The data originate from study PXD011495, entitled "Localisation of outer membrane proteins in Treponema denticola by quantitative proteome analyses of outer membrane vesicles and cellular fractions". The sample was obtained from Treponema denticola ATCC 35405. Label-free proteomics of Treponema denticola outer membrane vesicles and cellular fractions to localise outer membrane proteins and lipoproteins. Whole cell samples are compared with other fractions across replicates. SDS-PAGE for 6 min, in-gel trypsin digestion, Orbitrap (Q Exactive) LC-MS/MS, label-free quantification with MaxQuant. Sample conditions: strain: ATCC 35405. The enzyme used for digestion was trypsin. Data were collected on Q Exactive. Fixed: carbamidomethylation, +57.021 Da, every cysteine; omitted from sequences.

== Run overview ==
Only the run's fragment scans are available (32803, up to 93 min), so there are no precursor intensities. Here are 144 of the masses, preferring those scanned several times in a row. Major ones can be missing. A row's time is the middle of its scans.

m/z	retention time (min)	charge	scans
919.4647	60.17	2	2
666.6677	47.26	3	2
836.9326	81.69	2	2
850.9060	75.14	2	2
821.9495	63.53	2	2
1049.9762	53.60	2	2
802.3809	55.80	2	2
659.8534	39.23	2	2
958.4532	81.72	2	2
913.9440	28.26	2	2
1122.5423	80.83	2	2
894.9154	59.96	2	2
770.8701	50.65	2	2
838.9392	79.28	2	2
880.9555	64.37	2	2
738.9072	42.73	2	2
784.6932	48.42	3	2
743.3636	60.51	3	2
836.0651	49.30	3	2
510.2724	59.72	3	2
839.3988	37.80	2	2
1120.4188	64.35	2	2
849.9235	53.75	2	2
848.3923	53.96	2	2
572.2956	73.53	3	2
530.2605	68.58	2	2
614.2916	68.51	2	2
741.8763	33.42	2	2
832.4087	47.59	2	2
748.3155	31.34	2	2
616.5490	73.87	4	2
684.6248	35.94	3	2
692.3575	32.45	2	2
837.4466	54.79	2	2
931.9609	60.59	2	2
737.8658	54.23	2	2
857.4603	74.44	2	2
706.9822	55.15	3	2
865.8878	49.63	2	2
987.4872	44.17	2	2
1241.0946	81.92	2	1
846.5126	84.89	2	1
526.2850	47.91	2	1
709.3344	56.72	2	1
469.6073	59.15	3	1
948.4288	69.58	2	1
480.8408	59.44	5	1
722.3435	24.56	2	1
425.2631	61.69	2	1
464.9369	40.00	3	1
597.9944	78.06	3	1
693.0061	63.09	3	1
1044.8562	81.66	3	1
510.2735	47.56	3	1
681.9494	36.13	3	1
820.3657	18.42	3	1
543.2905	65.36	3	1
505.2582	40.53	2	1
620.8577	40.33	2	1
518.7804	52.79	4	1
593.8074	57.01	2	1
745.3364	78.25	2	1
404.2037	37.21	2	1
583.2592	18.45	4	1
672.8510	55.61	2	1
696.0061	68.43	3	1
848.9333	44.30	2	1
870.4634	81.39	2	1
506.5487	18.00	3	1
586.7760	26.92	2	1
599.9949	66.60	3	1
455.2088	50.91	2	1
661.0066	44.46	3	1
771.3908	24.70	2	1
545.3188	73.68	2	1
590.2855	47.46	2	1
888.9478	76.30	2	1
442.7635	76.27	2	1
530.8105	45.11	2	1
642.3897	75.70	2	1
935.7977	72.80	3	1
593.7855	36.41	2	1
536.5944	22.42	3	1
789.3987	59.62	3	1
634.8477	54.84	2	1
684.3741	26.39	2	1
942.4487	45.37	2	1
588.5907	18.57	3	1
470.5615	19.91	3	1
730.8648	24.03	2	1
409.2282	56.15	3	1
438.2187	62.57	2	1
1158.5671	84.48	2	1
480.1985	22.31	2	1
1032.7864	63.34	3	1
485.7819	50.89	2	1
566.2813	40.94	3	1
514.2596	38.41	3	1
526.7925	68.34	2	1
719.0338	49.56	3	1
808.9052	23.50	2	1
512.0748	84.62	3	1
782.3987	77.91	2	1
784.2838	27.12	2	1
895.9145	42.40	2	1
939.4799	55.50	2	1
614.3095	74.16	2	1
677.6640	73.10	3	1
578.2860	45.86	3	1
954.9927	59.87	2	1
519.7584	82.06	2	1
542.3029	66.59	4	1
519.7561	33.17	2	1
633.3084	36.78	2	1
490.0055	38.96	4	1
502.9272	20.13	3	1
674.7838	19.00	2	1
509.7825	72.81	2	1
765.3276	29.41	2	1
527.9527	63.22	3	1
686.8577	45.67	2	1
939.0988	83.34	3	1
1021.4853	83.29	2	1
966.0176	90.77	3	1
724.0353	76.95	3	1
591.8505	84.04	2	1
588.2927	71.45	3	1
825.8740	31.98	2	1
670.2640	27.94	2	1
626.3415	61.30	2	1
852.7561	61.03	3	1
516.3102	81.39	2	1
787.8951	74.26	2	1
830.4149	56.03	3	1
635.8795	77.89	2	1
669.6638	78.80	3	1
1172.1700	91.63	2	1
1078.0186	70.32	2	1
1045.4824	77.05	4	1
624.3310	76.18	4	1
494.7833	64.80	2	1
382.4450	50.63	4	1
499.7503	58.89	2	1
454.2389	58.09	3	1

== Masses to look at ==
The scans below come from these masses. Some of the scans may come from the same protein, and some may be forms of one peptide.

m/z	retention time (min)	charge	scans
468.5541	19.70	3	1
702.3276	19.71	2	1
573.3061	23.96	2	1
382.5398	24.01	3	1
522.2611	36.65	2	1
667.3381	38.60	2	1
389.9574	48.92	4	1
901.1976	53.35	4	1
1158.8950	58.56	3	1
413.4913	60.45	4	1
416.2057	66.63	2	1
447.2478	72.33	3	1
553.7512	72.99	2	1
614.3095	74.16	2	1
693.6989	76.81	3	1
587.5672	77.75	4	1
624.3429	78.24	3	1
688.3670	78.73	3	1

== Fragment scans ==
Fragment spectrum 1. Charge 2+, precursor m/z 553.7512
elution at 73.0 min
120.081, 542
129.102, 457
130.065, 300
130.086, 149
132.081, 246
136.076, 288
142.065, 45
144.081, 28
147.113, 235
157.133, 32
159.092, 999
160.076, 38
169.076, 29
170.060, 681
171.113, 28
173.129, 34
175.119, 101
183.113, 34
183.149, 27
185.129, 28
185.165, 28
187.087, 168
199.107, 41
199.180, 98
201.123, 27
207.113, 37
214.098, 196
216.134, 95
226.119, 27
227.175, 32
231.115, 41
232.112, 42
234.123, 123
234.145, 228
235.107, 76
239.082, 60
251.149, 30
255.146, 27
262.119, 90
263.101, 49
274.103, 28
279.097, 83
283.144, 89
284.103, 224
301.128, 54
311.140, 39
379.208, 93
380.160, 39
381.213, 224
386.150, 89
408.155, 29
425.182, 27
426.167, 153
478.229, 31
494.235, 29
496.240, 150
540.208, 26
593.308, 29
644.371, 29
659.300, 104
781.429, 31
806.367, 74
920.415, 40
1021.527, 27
Peak annotations:
y1 +K	147.113
y2 +S	234.145
y3 +F	381.213
y4 +D	496.240
y5 +Y	659.300
y6 +F	806.367
y7 +N	920.415
b2 +WN	301.128
y1-H2O	129.102
y1-NH3	130.086
y2-H2O	216.134
y4-H2O	478.229
b2-NH3	284.103
int(FS-CO)	207.113
int(NF-CO)	234.123
int(FS)	235.107
int(NF)	262.119
int(DF)	263.101
int(YD)	279.097
int(FY-CO)	283.144
int(FY)	311.140
int(NFY)	425.182
int(FYD)	426.167
int(NFYD)	540.208
imm F	120.081
imm Y	136.076
imm W	159.092
Likeliest peptide: WNFYDFSK
Reliability: 0.99
Another precursor seems to contribute: ILPSKVDTVIVDFGR, charge 3, m/z 553.65; its peaks: y1 175.119, b2 227.175, y3 379.208, y4 494.235, y5 593.308, y9 1021.527

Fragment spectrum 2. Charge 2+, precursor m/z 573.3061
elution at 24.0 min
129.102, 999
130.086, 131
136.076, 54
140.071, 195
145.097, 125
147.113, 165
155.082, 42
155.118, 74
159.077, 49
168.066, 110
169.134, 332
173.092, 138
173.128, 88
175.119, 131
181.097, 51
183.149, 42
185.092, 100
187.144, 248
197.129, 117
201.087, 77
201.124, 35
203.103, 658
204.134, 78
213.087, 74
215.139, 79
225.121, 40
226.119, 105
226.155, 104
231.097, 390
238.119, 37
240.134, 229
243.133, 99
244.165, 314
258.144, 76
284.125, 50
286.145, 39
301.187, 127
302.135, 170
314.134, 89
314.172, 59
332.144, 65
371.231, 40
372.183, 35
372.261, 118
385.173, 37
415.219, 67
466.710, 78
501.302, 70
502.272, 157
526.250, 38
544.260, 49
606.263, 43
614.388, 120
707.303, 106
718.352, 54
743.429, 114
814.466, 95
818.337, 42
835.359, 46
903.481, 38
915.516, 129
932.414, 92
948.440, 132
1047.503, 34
Peak annotations:
y1 +K	147.113
y2 +P	244.165
y3 +K	372.261
y4 +E	501.302
y5 +L	614.388
y6 +E	743.429
y7 +A	814.466
y8 +T	915.516
b2 +TE	231.097
b3 +T	332.144
y1-H2O	129.102
y1-NH3	130.086
y2-H2O	226.155
b2-H2O	213.087
b3-H2O	314.134
b4-H2O	385.173
a2	203.103
int(ETA-H2O)	284.125
int(ETA)	302.135
int(AEL)	314.172
int(LEK)	371.231
int(TAEL)	415.219
Likeliest peptide: TETAELEKPK
Reliability: 0.99

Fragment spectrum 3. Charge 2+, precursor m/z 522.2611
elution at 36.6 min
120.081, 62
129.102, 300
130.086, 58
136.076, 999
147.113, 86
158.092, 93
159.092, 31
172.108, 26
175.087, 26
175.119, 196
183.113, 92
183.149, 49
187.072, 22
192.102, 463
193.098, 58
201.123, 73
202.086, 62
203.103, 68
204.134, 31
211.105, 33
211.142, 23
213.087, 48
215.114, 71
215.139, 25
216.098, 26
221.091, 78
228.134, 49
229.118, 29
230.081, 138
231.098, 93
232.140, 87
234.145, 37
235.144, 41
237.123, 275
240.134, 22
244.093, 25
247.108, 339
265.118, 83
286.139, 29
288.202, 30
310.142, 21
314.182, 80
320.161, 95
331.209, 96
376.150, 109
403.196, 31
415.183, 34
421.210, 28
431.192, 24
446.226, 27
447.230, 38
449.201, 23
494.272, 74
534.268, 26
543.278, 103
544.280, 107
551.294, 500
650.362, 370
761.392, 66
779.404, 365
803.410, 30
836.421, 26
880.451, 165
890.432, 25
Peak annotations:
y1 +R	175.119
y2 +G	232.140
y3 +V	331.209
y4 +Y	494.272
y5 +G	551.294
y6 +V	650.362
y7 +E	779.404
y8 +T	880.451
b2 +YT	265.118
y1-NH3	158.092
y2-NH3	215.114
y3-NH3	314.182
y5-NH3	534.268
y7-H2O	761.392
b2-H2O	247.108
b3-H2O	376.150
a2	237.123
int(GY-CO)	193.098
int(EV-CO)	201.123
int(TE-CO)	203.103
int(TE-H2O)	213.087
int(GY)	221.091
int(EV)	229.118
int(TE)	231.098
int(EVG)	286.139
int(VGY)	320.161
int(EVGY)	449.201
imm Y	136.076
Likeliest peptide: YTEVGYVGR
Reliability: 0.99

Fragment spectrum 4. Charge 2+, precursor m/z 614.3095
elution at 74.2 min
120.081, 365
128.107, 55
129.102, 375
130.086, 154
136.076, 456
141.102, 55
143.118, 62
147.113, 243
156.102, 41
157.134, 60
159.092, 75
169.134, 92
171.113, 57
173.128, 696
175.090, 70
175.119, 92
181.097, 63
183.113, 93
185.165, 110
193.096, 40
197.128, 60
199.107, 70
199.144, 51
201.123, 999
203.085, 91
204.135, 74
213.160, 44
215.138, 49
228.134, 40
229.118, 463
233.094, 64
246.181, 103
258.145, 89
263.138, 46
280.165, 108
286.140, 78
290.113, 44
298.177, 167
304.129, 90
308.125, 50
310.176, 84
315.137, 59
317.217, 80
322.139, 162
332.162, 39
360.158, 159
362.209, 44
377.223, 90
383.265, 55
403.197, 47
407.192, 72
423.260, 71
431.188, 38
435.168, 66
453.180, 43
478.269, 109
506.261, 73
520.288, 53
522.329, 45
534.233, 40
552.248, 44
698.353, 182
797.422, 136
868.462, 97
Peak annotations:
y1 +K	147.113
y2 +V	246.181
y3 +M	377.223
y4 +T	478.269
y6 +GY	698.353
y7 +V	797.422
y8 +A	868.462
b2 +DL	229.118
b3 +M	360.158
y1-H2O	129.102
y1-NH3	130.086
a2	201.123
a3	332.162
int(AV-CO)	143.118
int(AV)	171.113
int(MA-CO)	175.090
int(MA)	203.085
int(AVG)	228.134
int(TM)	233.094
int(GYT-H2O)	304.129
int(GYT)	322.139
int(GYTM)	453.180
imm Y	136.076
Likeliest peptide: DLMAVGYTMVK
Reliability: 0.99

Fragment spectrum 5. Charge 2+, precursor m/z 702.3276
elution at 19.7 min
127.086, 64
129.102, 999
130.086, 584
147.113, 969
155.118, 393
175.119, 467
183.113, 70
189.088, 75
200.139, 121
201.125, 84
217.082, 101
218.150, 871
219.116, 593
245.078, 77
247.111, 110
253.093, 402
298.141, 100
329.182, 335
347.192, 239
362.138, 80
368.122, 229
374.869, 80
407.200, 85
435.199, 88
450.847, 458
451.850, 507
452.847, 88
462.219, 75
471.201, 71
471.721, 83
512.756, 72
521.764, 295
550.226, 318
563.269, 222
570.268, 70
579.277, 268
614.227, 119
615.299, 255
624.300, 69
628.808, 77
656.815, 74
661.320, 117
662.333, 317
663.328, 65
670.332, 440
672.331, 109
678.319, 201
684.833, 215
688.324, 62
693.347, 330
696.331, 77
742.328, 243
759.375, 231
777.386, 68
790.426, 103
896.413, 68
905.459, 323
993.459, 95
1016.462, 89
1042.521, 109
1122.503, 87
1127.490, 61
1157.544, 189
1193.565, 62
Peak annotations:
y1 +K	147.113
y2 +A	218.150
y3 +E	347.192
y4 +D	462.219
y5 +T	563.269
y6 +V	662.333
y7 +K	790.426
y8 +D	905.459
y9 +H	1042.521
y9(2+)	521.764
y10 +D	1157.544
y10(2+)	579.277
y11(2+) +V	628.808
b2 +M[+15.9949]V	247.111
b3 +D	362.138
b5 +HD	614.227
b6 +K	742.328
b8(2+) +VT	471.721
y1-H2O	129.102
y1-NH3	130.086
y2-H2O	200.139
y2-NH3	201.125
y3-H2O	329.182
y9-H2O(2+)	512.756
y10-H2O(2+)	570.268
b2-CH4SO	183.113
b3-CH4SO	298.141
b4-CH4SO	435.199
b5-CH4SO	550.226
b6-CH4SO	678.319
b7-CH4SO	777.386
b9-CH4SO	993.459
b10-CH4SO	1122.503
a2	219.116
p-CH4SO(2+)	670.332
int(TD-CO)	189.088
int(TD)	217.082
int(DE)	245.078
int(DH)	253.093
int(DHD)	368.122
Likeliest peptide: M[+15.9949]VDHDKVTDEAK
Reliability: 0.99

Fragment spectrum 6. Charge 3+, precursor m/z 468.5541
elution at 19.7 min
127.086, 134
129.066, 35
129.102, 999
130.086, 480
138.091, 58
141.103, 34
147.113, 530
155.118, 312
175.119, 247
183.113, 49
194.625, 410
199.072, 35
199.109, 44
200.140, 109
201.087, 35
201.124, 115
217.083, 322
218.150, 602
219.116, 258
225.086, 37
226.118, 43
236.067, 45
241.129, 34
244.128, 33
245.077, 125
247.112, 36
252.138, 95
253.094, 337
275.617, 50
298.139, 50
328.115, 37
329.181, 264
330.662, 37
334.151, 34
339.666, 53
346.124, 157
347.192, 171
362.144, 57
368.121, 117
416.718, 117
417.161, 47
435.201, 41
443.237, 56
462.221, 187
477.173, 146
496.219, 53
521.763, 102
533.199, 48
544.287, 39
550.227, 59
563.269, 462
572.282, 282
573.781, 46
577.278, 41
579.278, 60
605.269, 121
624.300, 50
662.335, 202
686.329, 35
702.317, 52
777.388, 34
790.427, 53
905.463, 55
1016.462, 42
The same neutral mass as scan 5, at another charge and at about the same time. The peaks in common include that scan's y3, y4, y5, y6, y7, y8, y9(2+) and y10(2+).
Peak annotations:
y1 +K	147.113
y2 +A	218.150
y3 +E	347.192
y4 +D	462.221
y5 +T	563.269
y6 +V	662.335
y7 +K	790.427
y8 +D	905.463
y9(2+) +H	521.763
y10(2+) +D	579.278
b2 +M[+15.9949]V	247.112
b3 +D	362.144
y1-H2O	129.102
y1-NH3	130.086
y2-H2O	200.140
y2-NH3	201.124
y3-H2O	329.181
b2-CH4SO	183.113
b3-CH4SO	298.139
b4-CH4SO	435.201
b5-CH4SO	550.227
b7-CH4SO	777.388
a2	219.116
int(TD-H2O)	199.072
int(EA)	201.087
int(TD)	217.083
int(DK)	244.128
int(DE)	245.077
int(DH)	253.094
int(TDE-H2O)	328.115
int(TDE)	346.124
int(DHD)	368.121
int(TDEA)	417.161
int(DHDK)	496.219
Likeliest peptide: M[+15.9949]VDHDKVTDEAK
Reliability: 0.99

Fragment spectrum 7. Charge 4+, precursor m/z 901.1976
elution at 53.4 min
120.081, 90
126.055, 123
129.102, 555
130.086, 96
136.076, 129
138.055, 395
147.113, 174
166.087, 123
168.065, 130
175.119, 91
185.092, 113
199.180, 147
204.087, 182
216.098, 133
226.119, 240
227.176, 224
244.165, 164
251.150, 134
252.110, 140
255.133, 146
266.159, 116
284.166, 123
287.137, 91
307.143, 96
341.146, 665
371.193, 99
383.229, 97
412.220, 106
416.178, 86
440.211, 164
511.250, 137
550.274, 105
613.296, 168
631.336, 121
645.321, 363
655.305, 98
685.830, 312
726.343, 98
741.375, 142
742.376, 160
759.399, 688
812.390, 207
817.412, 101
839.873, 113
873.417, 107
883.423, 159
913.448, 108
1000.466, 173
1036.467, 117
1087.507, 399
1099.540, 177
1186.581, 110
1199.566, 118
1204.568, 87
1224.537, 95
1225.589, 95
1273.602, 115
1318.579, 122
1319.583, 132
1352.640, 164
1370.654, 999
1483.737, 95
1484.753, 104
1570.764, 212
Peak annotations:
y1 +K	147.113
y5	613.296
y7 +AQ	812.390
y8 +T	913.448
y9 +S	1000.466
y10 +S	1087.507
y11 +V	1186.581
y12 +S	1273.602
y13 +P	1370.654
y13(2+)	685.830
y14 +L	1483.737
y14(2+)	742.376
y15 +S	1570.764
b7	631.336
b8 +Q	759.399
b11 +PQD	1099.540
b11(2+)	550.274
b15	1484.753
y1-H2O	129.102
y1-NH3	130.086
y2-H2O	266.159
y13-H2O	1352.640
b3-NH3	284.166
b8-H2O(2+)	371.193
int(PS)	185.092
int(SQ)	216.098
int(QP)	226.119
int(SAQ)	287.137
int(PQD)	341.146
int(PQDV)	440.211
int(PQDVSQ)	655.305
Likeliest peptide: KTAATSAQPQDVSQASSGTTISLPSVSSTAQAEEHK with an M+1 precursor
Reliability: 0.90

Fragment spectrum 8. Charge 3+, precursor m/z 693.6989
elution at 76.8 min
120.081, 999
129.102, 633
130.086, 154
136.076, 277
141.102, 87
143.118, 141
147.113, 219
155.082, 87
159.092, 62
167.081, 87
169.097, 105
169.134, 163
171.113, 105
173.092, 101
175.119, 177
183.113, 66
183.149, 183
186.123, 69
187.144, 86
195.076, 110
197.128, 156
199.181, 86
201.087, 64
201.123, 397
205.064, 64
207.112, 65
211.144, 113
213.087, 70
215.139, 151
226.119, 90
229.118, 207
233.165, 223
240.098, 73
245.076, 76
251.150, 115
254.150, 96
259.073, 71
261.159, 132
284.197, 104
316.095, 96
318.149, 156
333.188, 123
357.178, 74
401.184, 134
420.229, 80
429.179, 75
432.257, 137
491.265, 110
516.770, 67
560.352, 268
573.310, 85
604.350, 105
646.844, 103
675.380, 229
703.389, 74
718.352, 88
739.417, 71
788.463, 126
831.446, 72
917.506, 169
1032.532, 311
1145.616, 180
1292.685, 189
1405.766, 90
Peak annotations:
y1 +R	175.119
y3 +AS	333.188
y4 +V	432.257
y5 +K	560.352
y6 +D	675.380
y7 +I	788.463
y8 +E	917.506
y9 +D	1032.532
y9(2+)	516.770
y10 +I	1145.616
y10(2+)	573.310
y11 +F	1292.685
y11(2+)	646.844
y12 +I	1405.766
y12(2+)	703.389
b2 +VE	229.118
b3 +Q	357.178
a2	201.123
int(GI-CO)	143.118
int(GI)	171.113
int(M[+15.9949]G)	205.064
int(IF-CO)	233.165
int(DE)	245.076
int(IF)	261.159
int(GII)	284.197
int(M[+15.9949]GI)	318.149
imm F	120.081
Likeliest peptide: VEQM[+15.9949]GIIFIDEIDKVASR
Reliability: 0.99

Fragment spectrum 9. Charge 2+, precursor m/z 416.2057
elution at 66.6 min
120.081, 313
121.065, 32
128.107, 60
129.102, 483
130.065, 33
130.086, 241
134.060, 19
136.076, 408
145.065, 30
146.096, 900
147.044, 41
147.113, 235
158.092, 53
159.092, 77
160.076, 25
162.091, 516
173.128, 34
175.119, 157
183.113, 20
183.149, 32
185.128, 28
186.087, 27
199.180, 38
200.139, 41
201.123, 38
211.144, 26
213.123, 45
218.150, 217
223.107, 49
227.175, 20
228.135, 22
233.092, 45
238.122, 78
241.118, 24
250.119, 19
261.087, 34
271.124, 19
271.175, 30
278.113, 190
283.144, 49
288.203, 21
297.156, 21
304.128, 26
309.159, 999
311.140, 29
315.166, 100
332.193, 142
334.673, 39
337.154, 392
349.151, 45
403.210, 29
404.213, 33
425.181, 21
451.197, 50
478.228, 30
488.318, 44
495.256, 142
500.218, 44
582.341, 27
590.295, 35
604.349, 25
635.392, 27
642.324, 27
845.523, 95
Peak annotations: no assignments
Likeliest peptide: no confident match

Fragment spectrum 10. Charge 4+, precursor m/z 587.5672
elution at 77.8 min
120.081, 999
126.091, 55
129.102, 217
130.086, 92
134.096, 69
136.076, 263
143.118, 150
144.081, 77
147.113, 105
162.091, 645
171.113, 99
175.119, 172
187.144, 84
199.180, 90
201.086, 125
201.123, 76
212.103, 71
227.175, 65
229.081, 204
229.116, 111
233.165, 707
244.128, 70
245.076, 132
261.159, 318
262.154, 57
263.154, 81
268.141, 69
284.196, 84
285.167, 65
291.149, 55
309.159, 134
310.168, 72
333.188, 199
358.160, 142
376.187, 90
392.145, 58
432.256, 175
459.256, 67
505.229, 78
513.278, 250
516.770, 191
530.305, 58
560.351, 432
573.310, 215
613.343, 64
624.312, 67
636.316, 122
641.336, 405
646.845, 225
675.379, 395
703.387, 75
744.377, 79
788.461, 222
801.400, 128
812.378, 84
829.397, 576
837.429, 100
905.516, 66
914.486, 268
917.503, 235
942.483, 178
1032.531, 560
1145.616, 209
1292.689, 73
Compared with scan 8, the neutral mass is about 268.16 Da heavier. Shared peaks include that scan's y8, y9, y9(2+), y10, y10(2+), y11, y11(2+) and y12(2+).
Peak annotations:
y1 +R	175.119
y2 +S	262.154
y3 +A	333.188
y4 +V	432.256
y5 +K	560.351
y6 +D	675.379
y7 +I	788.461
y8 +E	917.503
y8(2+)	459.256
y9 +D	1032.531
y9(2+)	516.770
y10 +I	1145.616
y10(2+)	573.310
y11 +F	1292.689
y11(2+)	646.845
y12(2+) +I	703.387
b2 +QR	285.167
b4 +VE	513.278
b5 +Q	641.336
b7 +MG	829.397
b8 +I	942.483
b2-NH3	268.141
b5-NH3	624.312
b7-NH3	812.378
a5	613.343
a7	801.400
a8	914.486
int(GI-CO)	143.118
int(GI)	171.113
int(II-CO)	199.180
int(II)	227.175
int(IF-CO)	233.165
int(DK)	244.128
int(DE)	245.076
int(IF)	261.159
int(GII)	284.196
int(IDE)	358.160
int(FID)	376.187
int(FIDE)	505.229
imm F	120.081
Likeliest peptide: QRVEQMGIIFIDEIDKVASR
Reliability: 0.99

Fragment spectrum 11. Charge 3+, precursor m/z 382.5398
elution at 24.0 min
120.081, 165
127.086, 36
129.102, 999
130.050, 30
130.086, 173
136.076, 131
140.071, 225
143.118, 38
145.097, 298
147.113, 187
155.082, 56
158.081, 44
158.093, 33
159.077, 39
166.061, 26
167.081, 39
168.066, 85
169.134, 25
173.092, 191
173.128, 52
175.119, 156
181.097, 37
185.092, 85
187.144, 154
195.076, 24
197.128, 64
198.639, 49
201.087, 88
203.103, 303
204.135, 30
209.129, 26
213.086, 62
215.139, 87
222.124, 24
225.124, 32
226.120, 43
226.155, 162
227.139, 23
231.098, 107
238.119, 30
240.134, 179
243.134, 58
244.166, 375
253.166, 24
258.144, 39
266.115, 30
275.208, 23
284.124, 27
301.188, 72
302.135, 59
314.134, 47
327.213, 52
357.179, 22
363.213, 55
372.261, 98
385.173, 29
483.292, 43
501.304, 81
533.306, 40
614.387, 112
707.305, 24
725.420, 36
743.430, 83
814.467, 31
The same neutral mass as scan 2, at another charge and at about the same time. Recurring here: that scan's b2, y1, y2, y3, y4, y5, y6 and y7.
Peak annotations:
y1 +K	147.113
y2 +P	244.166
y3 +K	372.261
y4 +E	501.304
y5 +L	614.387
y6 +E	743.430
y7 +A	814.467
b2 +TE	231.098
y1-H2O	129.102
y1-NH3	130.086
y2-H2O	226.155
y2-NH3	227.139
y4-H2O	483.292
y6-H2O	725.420
y6-H2O(2+)	363.213
b2-H2O	213.086
b3-H2O	314.134
b4-H2O	385.173
a2	203.103
int(ETA-H2O)	284.124
int(ETA)	302.135
Likeliest peptide: TETAELEKPK
Reliability: 0.99

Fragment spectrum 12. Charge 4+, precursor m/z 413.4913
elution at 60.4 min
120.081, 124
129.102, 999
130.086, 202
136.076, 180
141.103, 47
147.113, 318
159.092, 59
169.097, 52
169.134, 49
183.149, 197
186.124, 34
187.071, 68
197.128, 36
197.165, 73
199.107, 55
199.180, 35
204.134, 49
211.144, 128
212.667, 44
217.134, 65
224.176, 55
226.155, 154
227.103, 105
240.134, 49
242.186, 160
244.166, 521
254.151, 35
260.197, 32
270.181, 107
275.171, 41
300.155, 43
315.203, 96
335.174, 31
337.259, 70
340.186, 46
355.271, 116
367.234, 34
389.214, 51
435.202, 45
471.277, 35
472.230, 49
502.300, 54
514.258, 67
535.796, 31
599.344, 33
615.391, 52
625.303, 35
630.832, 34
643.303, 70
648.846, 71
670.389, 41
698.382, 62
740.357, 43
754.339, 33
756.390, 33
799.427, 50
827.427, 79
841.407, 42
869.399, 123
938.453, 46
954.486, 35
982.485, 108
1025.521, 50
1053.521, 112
Peak annotations:
y1 +K	147.113
y2 +P	244.166
y3 +A	315.203
y8(2+)	471.277
y9(2+) +E	535.796
y11(2+) +PE	648.846
b2 +LK	242.186
b3 +L	355.271
y1-H2O	129.102
y1-NH3	130.086
y2-H2O	226.155
b2-H2O	224.176
b3-H2O	337.259
b3-H2O(2+)	169.134
int(LPE)	340.186
int(EIRD)	514.258
int(PEEIRD)	740.357
Likeliest peptide: LKLPEEIRDEIAPK
Reliability: 0.98

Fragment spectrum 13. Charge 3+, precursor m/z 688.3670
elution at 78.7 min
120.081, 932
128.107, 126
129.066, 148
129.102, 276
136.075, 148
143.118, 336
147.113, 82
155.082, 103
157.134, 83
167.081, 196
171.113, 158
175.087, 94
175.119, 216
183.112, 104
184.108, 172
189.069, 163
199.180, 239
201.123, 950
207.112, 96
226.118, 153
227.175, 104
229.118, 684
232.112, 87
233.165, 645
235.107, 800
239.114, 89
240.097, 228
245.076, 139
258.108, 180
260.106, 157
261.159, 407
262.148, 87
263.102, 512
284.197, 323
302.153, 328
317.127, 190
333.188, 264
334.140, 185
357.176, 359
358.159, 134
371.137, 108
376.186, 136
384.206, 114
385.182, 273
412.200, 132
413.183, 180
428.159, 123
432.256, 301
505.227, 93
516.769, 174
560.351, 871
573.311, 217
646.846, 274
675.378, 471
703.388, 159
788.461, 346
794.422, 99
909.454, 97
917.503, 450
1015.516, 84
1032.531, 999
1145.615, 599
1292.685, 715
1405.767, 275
Compared with scan 8, this peptide measures about 16.00 Da lighter. The peaks in common include that scan's y9, y9(2+), y10, y10(2+), y11, y11(2+), y12 and y12(2+).
Peak annotations:
y1 +R	175.119
y2 +S	262.148
y3 +A	333.188
y4 +V	432.256
y5 +K	560.351
y6 +D	675.378
y7 +I	788.461
y8 +E	917.503
y9 +D	1032.531
y9(2+)	516.769
y10 +I	1145.615
y10(2+)	573.311
y11 +F	1292.685
y11(2+)	646.846
y12 +I	1405.767
y12(2+)	703.388
b2 +VE	229.118
b3 +Q	357.176
a2	201.123
int(GI-CO)	143.118
int(GI)	171.113
int(MG)	189.069
int(II-CO)	199.180
int(II)	227.175
int(QM-CO)	232.112
int(IF-CO)	233.165
int(EQ-H2O)	240.097
int(DE)	245.076
int(EQ)	258.108
int(QM)	260.106
int(IF)	261.159
int(GII)	284.197
int(MGI)	302.153
int(QMG)	317.127
int(IDE)	358.159
int(FID)	376.186
int(FIDE)	505.227
imm F	120.081
Likeliest peptide: VEQMGIIFIDEIDKVASR
Reliability: 0.99

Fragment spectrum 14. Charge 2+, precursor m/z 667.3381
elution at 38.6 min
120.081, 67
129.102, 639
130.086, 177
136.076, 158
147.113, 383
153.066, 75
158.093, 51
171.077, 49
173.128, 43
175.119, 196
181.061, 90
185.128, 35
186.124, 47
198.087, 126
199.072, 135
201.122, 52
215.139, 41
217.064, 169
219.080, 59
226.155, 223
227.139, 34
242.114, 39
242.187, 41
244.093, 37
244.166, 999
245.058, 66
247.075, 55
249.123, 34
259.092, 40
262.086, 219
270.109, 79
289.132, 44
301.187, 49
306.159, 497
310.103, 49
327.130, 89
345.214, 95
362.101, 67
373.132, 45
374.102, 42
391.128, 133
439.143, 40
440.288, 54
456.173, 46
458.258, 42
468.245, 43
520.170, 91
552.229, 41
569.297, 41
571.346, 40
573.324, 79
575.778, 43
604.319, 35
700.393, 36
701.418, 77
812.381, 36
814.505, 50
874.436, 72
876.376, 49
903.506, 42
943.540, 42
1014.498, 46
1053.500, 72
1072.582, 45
Peak annotations:
y1 +K	147.113
y2 +P	244.166
y3 +T	345.214
y5 +DL	573.324
y6 +K	701.418
y7 +L	814.505
y8 +E	943.540
y9 +E	1072.582
b2 +M[+15.9949]N	262.086
b3 +E	391.128
b4 +E	520.170
b7 +LKD	876.376
y1-H2O	129.102
y1-NH3	130.086
y2-H2O	226.155
y2-NH3	227.139
y4-H2O	440.288
b2-CH4SO	198.087
b2-NH3	245.058
b3-CH4SO	327.130
b3-NH3	374.102
b4-CH4SO	456.173
b7-CH4SO	812.381
int(NEE)	373.132
int(KDLT)	458.258
Likeliest peptide: M[+15.9949]NEELKDLTPK
Reliability: 0.99

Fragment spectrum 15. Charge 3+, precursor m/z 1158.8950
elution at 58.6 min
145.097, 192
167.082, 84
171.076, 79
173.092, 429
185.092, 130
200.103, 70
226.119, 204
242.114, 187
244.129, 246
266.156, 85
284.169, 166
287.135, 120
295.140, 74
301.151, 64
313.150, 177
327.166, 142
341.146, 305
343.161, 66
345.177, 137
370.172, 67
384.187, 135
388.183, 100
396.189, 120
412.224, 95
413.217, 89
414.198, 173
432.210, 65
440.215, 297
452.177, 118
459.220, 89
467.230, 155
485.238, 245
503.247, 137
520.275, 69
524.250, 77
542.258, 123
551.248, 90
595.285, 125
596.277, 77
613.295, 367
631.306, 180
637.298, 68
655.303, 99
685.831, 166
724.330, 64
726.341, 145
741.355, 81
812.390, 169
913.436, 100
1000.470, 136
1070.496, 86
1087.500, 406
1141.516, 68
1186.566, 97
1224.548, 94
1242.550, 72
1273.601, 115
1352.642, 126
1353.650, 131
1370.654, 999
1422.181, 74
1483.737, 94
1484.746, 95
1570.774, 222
Peak annotations:
y2 +HK	284.169
y3 +E	413.217
y4 +E	542.258
y5 +A	613.295
y6 +Q	741.355
y7 +A	812.390
y8 +T	913.436
y9 +S	1000.470
y10 +S	1087.500
y11 +V	1186.566
y12 +S	1273.601
y12(2+)	637.298
y13 +P	1370.654
y13(2+)	685.831
y14 +L	1483.737
y15 +S	1570.774
b2 +TA	173.092
b3 +A	244.129
b4 +T	345.177
b5 +S	432.210
b6 +A	503.247
b7 +Q	631.306
y3-NH3	396.189
y4-H2O	524.250
y5-H2O	595.285
y6-NH3	724.330
y13-H2O	1352.642
b3-H2O	226.119
b4-H2O	327.166
b5-H2O	414.198
b6-H2O	485.238
a2	145.097
int(PS-H2O)	167.082
int(PS)	185.092
int(AQ)	200.103
int(SAQ)	287.135
int(TAQ)	301.151
int(PQD)	341.146
int(QDV)	343.161
int(SAQP)	384.187
int(TSAQ)	388.183
int(PQDV)	440.215
int(PQDVSQ)	655.303
y13-H2O isotope	1353.650
y14 isotope	1484.746
Likeliest peptide: TAATSAQPQDVSQASSGTTISLPSVSSTAQAEEHK with an M+2 precursor
Reliability: 0.85
Also possible: TAATSAQPQDVSQ[+0.9840]ASSGTTISLPSVSSTAQAEEHK with an M+1 precursor (0.10)
A deamidated peptide is hard to tell from a heavier isotope of the unmodified one.

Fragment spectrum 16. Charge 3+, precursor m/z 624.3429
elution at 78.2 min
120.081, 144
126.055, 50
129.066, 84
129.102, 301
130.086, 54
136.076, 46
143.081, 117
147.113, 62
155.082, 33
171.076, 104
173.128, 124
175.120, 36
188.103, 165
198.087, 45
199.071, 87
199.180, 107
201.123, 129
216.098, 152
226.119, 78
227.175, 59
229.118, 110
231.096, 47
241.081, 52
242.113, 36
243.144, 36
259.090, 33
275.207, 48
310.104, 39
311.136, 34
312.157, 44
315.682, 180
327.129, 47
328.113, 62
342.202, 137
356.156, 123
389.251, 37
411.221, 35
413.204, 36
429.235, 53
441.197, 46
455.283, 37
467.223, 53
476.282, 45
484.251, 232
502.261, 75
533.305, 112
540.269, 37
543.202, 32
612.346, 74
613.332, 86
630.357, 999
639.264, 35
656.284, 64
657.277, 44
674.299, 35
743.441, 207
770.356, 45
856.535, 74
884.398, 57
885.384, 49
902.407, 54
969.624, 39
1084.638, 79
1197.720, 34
Peak annotations:
y1 +K	147.113
y2 +K	275.207
y3 +N	389.251
y4 +S	476.282
y5 +G	533.305
y6 +P	630.357
y6(2+)	315.682
y7 +L	743.441
y10 +DLL	1084.638
y11 +L	1197.720
b2 +NT	216.098
b6	674.299
b8 +LD	902.407
y1-H2O	129.102
y1-NH3	130.086
y6-H2O	612.346
y6-NH3	613.332
b2-H2O	198.087
b2-NH3	199.071
b3-H2O	327.129
b3-NH3	328.113
b5-H2O	543.202
b6-H2O	656.284
b6-NH3	657.277
b7-NH3	770.356
b8-H2O	884.398
b8-NH3	885.384
a2	188.103
int(PG)	155.082
int(SL-CO)	173.128
int(LL-CO)	199.180
int(SL)	201.123
int(LL)	227.175
int(LD)	229.118
int(TE)	231.096
int(PGS)	242.113
int(NK)	243.144
int(LLD)	342.202
int(PGSN)	356.156
int(SLLD)	429.235
int(LLDL)	455.283
int(PGSNK)	484.251
Likeliest peptide: NTEESLLDLLLPGSNKK
Reliability: 0.99

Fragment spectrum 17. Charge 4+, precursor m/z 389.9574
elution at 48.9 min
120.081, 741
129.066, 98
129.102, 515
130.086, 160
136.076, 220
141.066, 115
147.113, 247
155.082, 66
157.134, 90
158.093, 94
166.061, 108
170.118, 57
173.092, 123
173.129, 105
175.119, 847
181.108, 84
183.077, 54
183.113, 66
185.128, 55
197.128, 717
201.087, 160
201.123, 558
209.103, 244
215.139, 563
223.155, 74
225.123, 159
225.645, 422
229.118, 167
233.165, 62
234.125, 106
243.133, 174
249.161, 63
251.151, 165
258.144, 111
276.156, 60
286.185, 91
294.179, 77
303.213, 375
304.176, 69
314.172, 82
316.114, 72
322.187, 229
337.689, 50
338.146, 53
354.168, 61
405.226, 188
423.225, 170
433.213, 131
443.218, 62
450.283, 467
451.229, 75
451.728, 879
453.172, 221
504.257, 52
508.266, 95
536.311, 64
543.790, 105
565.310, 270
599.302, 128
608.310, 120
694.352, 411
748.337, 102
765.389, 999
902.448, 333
Peak annotations:
y1 +R	175.119
y2 +K	303.213
y3 +F	450.283
y3(2+)	225.645
y4 +D	565.310
y5 +E	694.352
y6 +A	765.389
y7 +H	902.448
y7(2+)	451.728
y8(2+) +L	508.266
y9(2+) +A	543.790
y10(2+) +E	608.310
b2 +VE	229.118
y1-NH3	158.093
y2-NH3	286.185
y7-NH3(2+)	443.218
y10-H2O(2+)	599.302
b8-H2O(2+)	423.225
a2	201.123
int(AL-CO)	157.134
int(EA-CO)	173.092
int(HA-CO)	181.108
int(EA-H2O)	183.077
int(AL)	185.128
int(EA)	201.087
int(HA)	209.103
int(EL-CO)	215.139
int(LH-CO)	223.155
int(EL-H2O)	225.123
int(EL)	243.133
int(LH)	251.151
int(LEA)	314.172
int(AED)	316.114
int(ALH)	322.187
int(HAE)	338.146
int(EALH)	451.229
int(HAED)	453.172
imm F	120.081
Likeliest peptide: VELEALHAEDFKR
Reliability: 0.99

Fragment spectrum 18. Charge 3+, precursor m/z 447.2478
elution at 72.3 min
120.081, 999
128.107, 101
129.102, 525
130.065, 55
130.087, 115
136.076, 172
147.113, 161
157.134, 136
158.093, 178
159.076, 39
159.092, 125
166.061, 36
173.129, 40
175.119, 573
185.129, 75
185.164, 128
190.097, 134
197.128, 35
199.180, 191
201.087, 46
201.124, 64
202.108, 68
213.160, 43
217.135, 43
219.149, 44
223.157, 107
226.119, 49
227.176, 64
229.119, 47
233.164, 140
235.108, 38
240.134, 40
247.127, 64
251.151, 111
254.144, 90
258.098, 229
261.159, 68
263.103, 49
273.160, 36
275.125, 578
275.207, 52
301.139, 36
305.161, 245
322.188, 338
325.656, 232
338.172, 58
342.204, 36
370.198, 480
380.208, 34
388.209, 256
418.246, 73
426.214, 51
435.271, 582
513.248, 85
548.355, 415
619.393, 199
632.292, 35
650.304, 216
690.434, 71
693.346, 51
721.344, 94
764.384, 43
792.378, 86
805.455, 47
Peak annotations:
y1 +R	175.119
y2 +F	322.188
y3 +L	435.271
y4 +L	548.355
y5 +A	619.393
y6 +A	690.434
y7 +D	805.455
b2 +HH	275.125
b3 +I	388.209
b5 +FD	650.304
b5(2+)	325.656
b6 +A	721.344
b7 +A	792.378
y1-NH3	158.093
y2-NH3	305.161
y3-NH3	418.246
b3-H2O	370.198
b5-H2O	632.292
a2	247.127
a6	693.346
a7	764.384
int(AL-CO)	157.134
int(AL)	185.129
int(LL-CO)	199.180
int(HI-CO)	223.157
int(LL)	227.176
int(IF-CO)	233.164
int(FD-CO)	235.108
int(HI)	251.151
int(IF)	261.159
int(FD)	263.103
int(HIFD)	513.248
imm F	120.081
Likeliest peptide: HHIFDAALLFR
Reliability: 0.99

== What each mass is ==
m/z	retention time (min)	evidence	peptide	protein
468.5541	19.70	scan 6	M[+15.9949]VDHDKVTDEAK	hslU
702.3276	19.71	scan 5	M[+15.9949]VDHDKVTDEAK	hslU
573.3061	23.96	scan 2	TETAELEKPK	Uncharacterized protein (Q73KH8)
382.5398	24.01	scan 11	TETAELEKPK	Uncharacterized protein (Q73KH8)
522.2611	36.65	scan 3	YTEVGYVGR	hslU
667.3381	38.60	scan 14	M[+15.9949]NEELKDLTPK	hslU
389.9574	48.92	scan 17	VELEALHAEDFKR	hslU
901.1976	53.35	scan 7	KTAATSAQPQDVSQASSGTTISLPSVSSTAQAEEHK with an M+1 precursor	hslU
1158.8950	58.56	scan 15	TAATSAQPQDVSQASSGTTISLPSVSSTAQAEEHK with an M+2 precursor	hslU
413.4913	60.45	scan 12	LKLPEEIRDEIAPK	hslU
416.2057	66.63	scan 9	unlabelled	-
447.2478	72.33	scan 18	HHIFDAALLFR	Uncharacterized protein (Q73KH8)
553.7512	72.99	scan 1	WNFYDFSK	Uncharacterized protein (Q73KH8)
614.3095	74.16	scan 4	DLMAVGYTMVK	hslU
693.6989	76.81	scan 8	VEQM[+15.9949]GIIFIDEIDKVASR	hslU
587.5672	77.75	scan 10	QRVEQMGIIFIDEIDKVASR	hslU
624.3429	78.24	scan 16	NTEESLLDLLLPGSNKK	hslU
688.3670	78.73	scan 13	VEQMGIIFIDEIDKVASR	hslU

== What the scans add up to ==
- Scans 1, 2, 11 and 18: 3 peptides of Uncharacterized protein (TDE_2240, Q73KH8). These scans cover residues 43-52 and 176-194 of its 265 residues.
- Scans 3, 4, 5, 6, 7, 8, 10, 12, 13, 14, 15, 16 and 17: 11 peptides of ATP-dependent protease ATPase subunit HslU (hslU, Q73NE3). These scans cover residues 1-11, 42-55, 90-98, 106-116, 130-182, 274-305 and 372-384 of its 485 residues.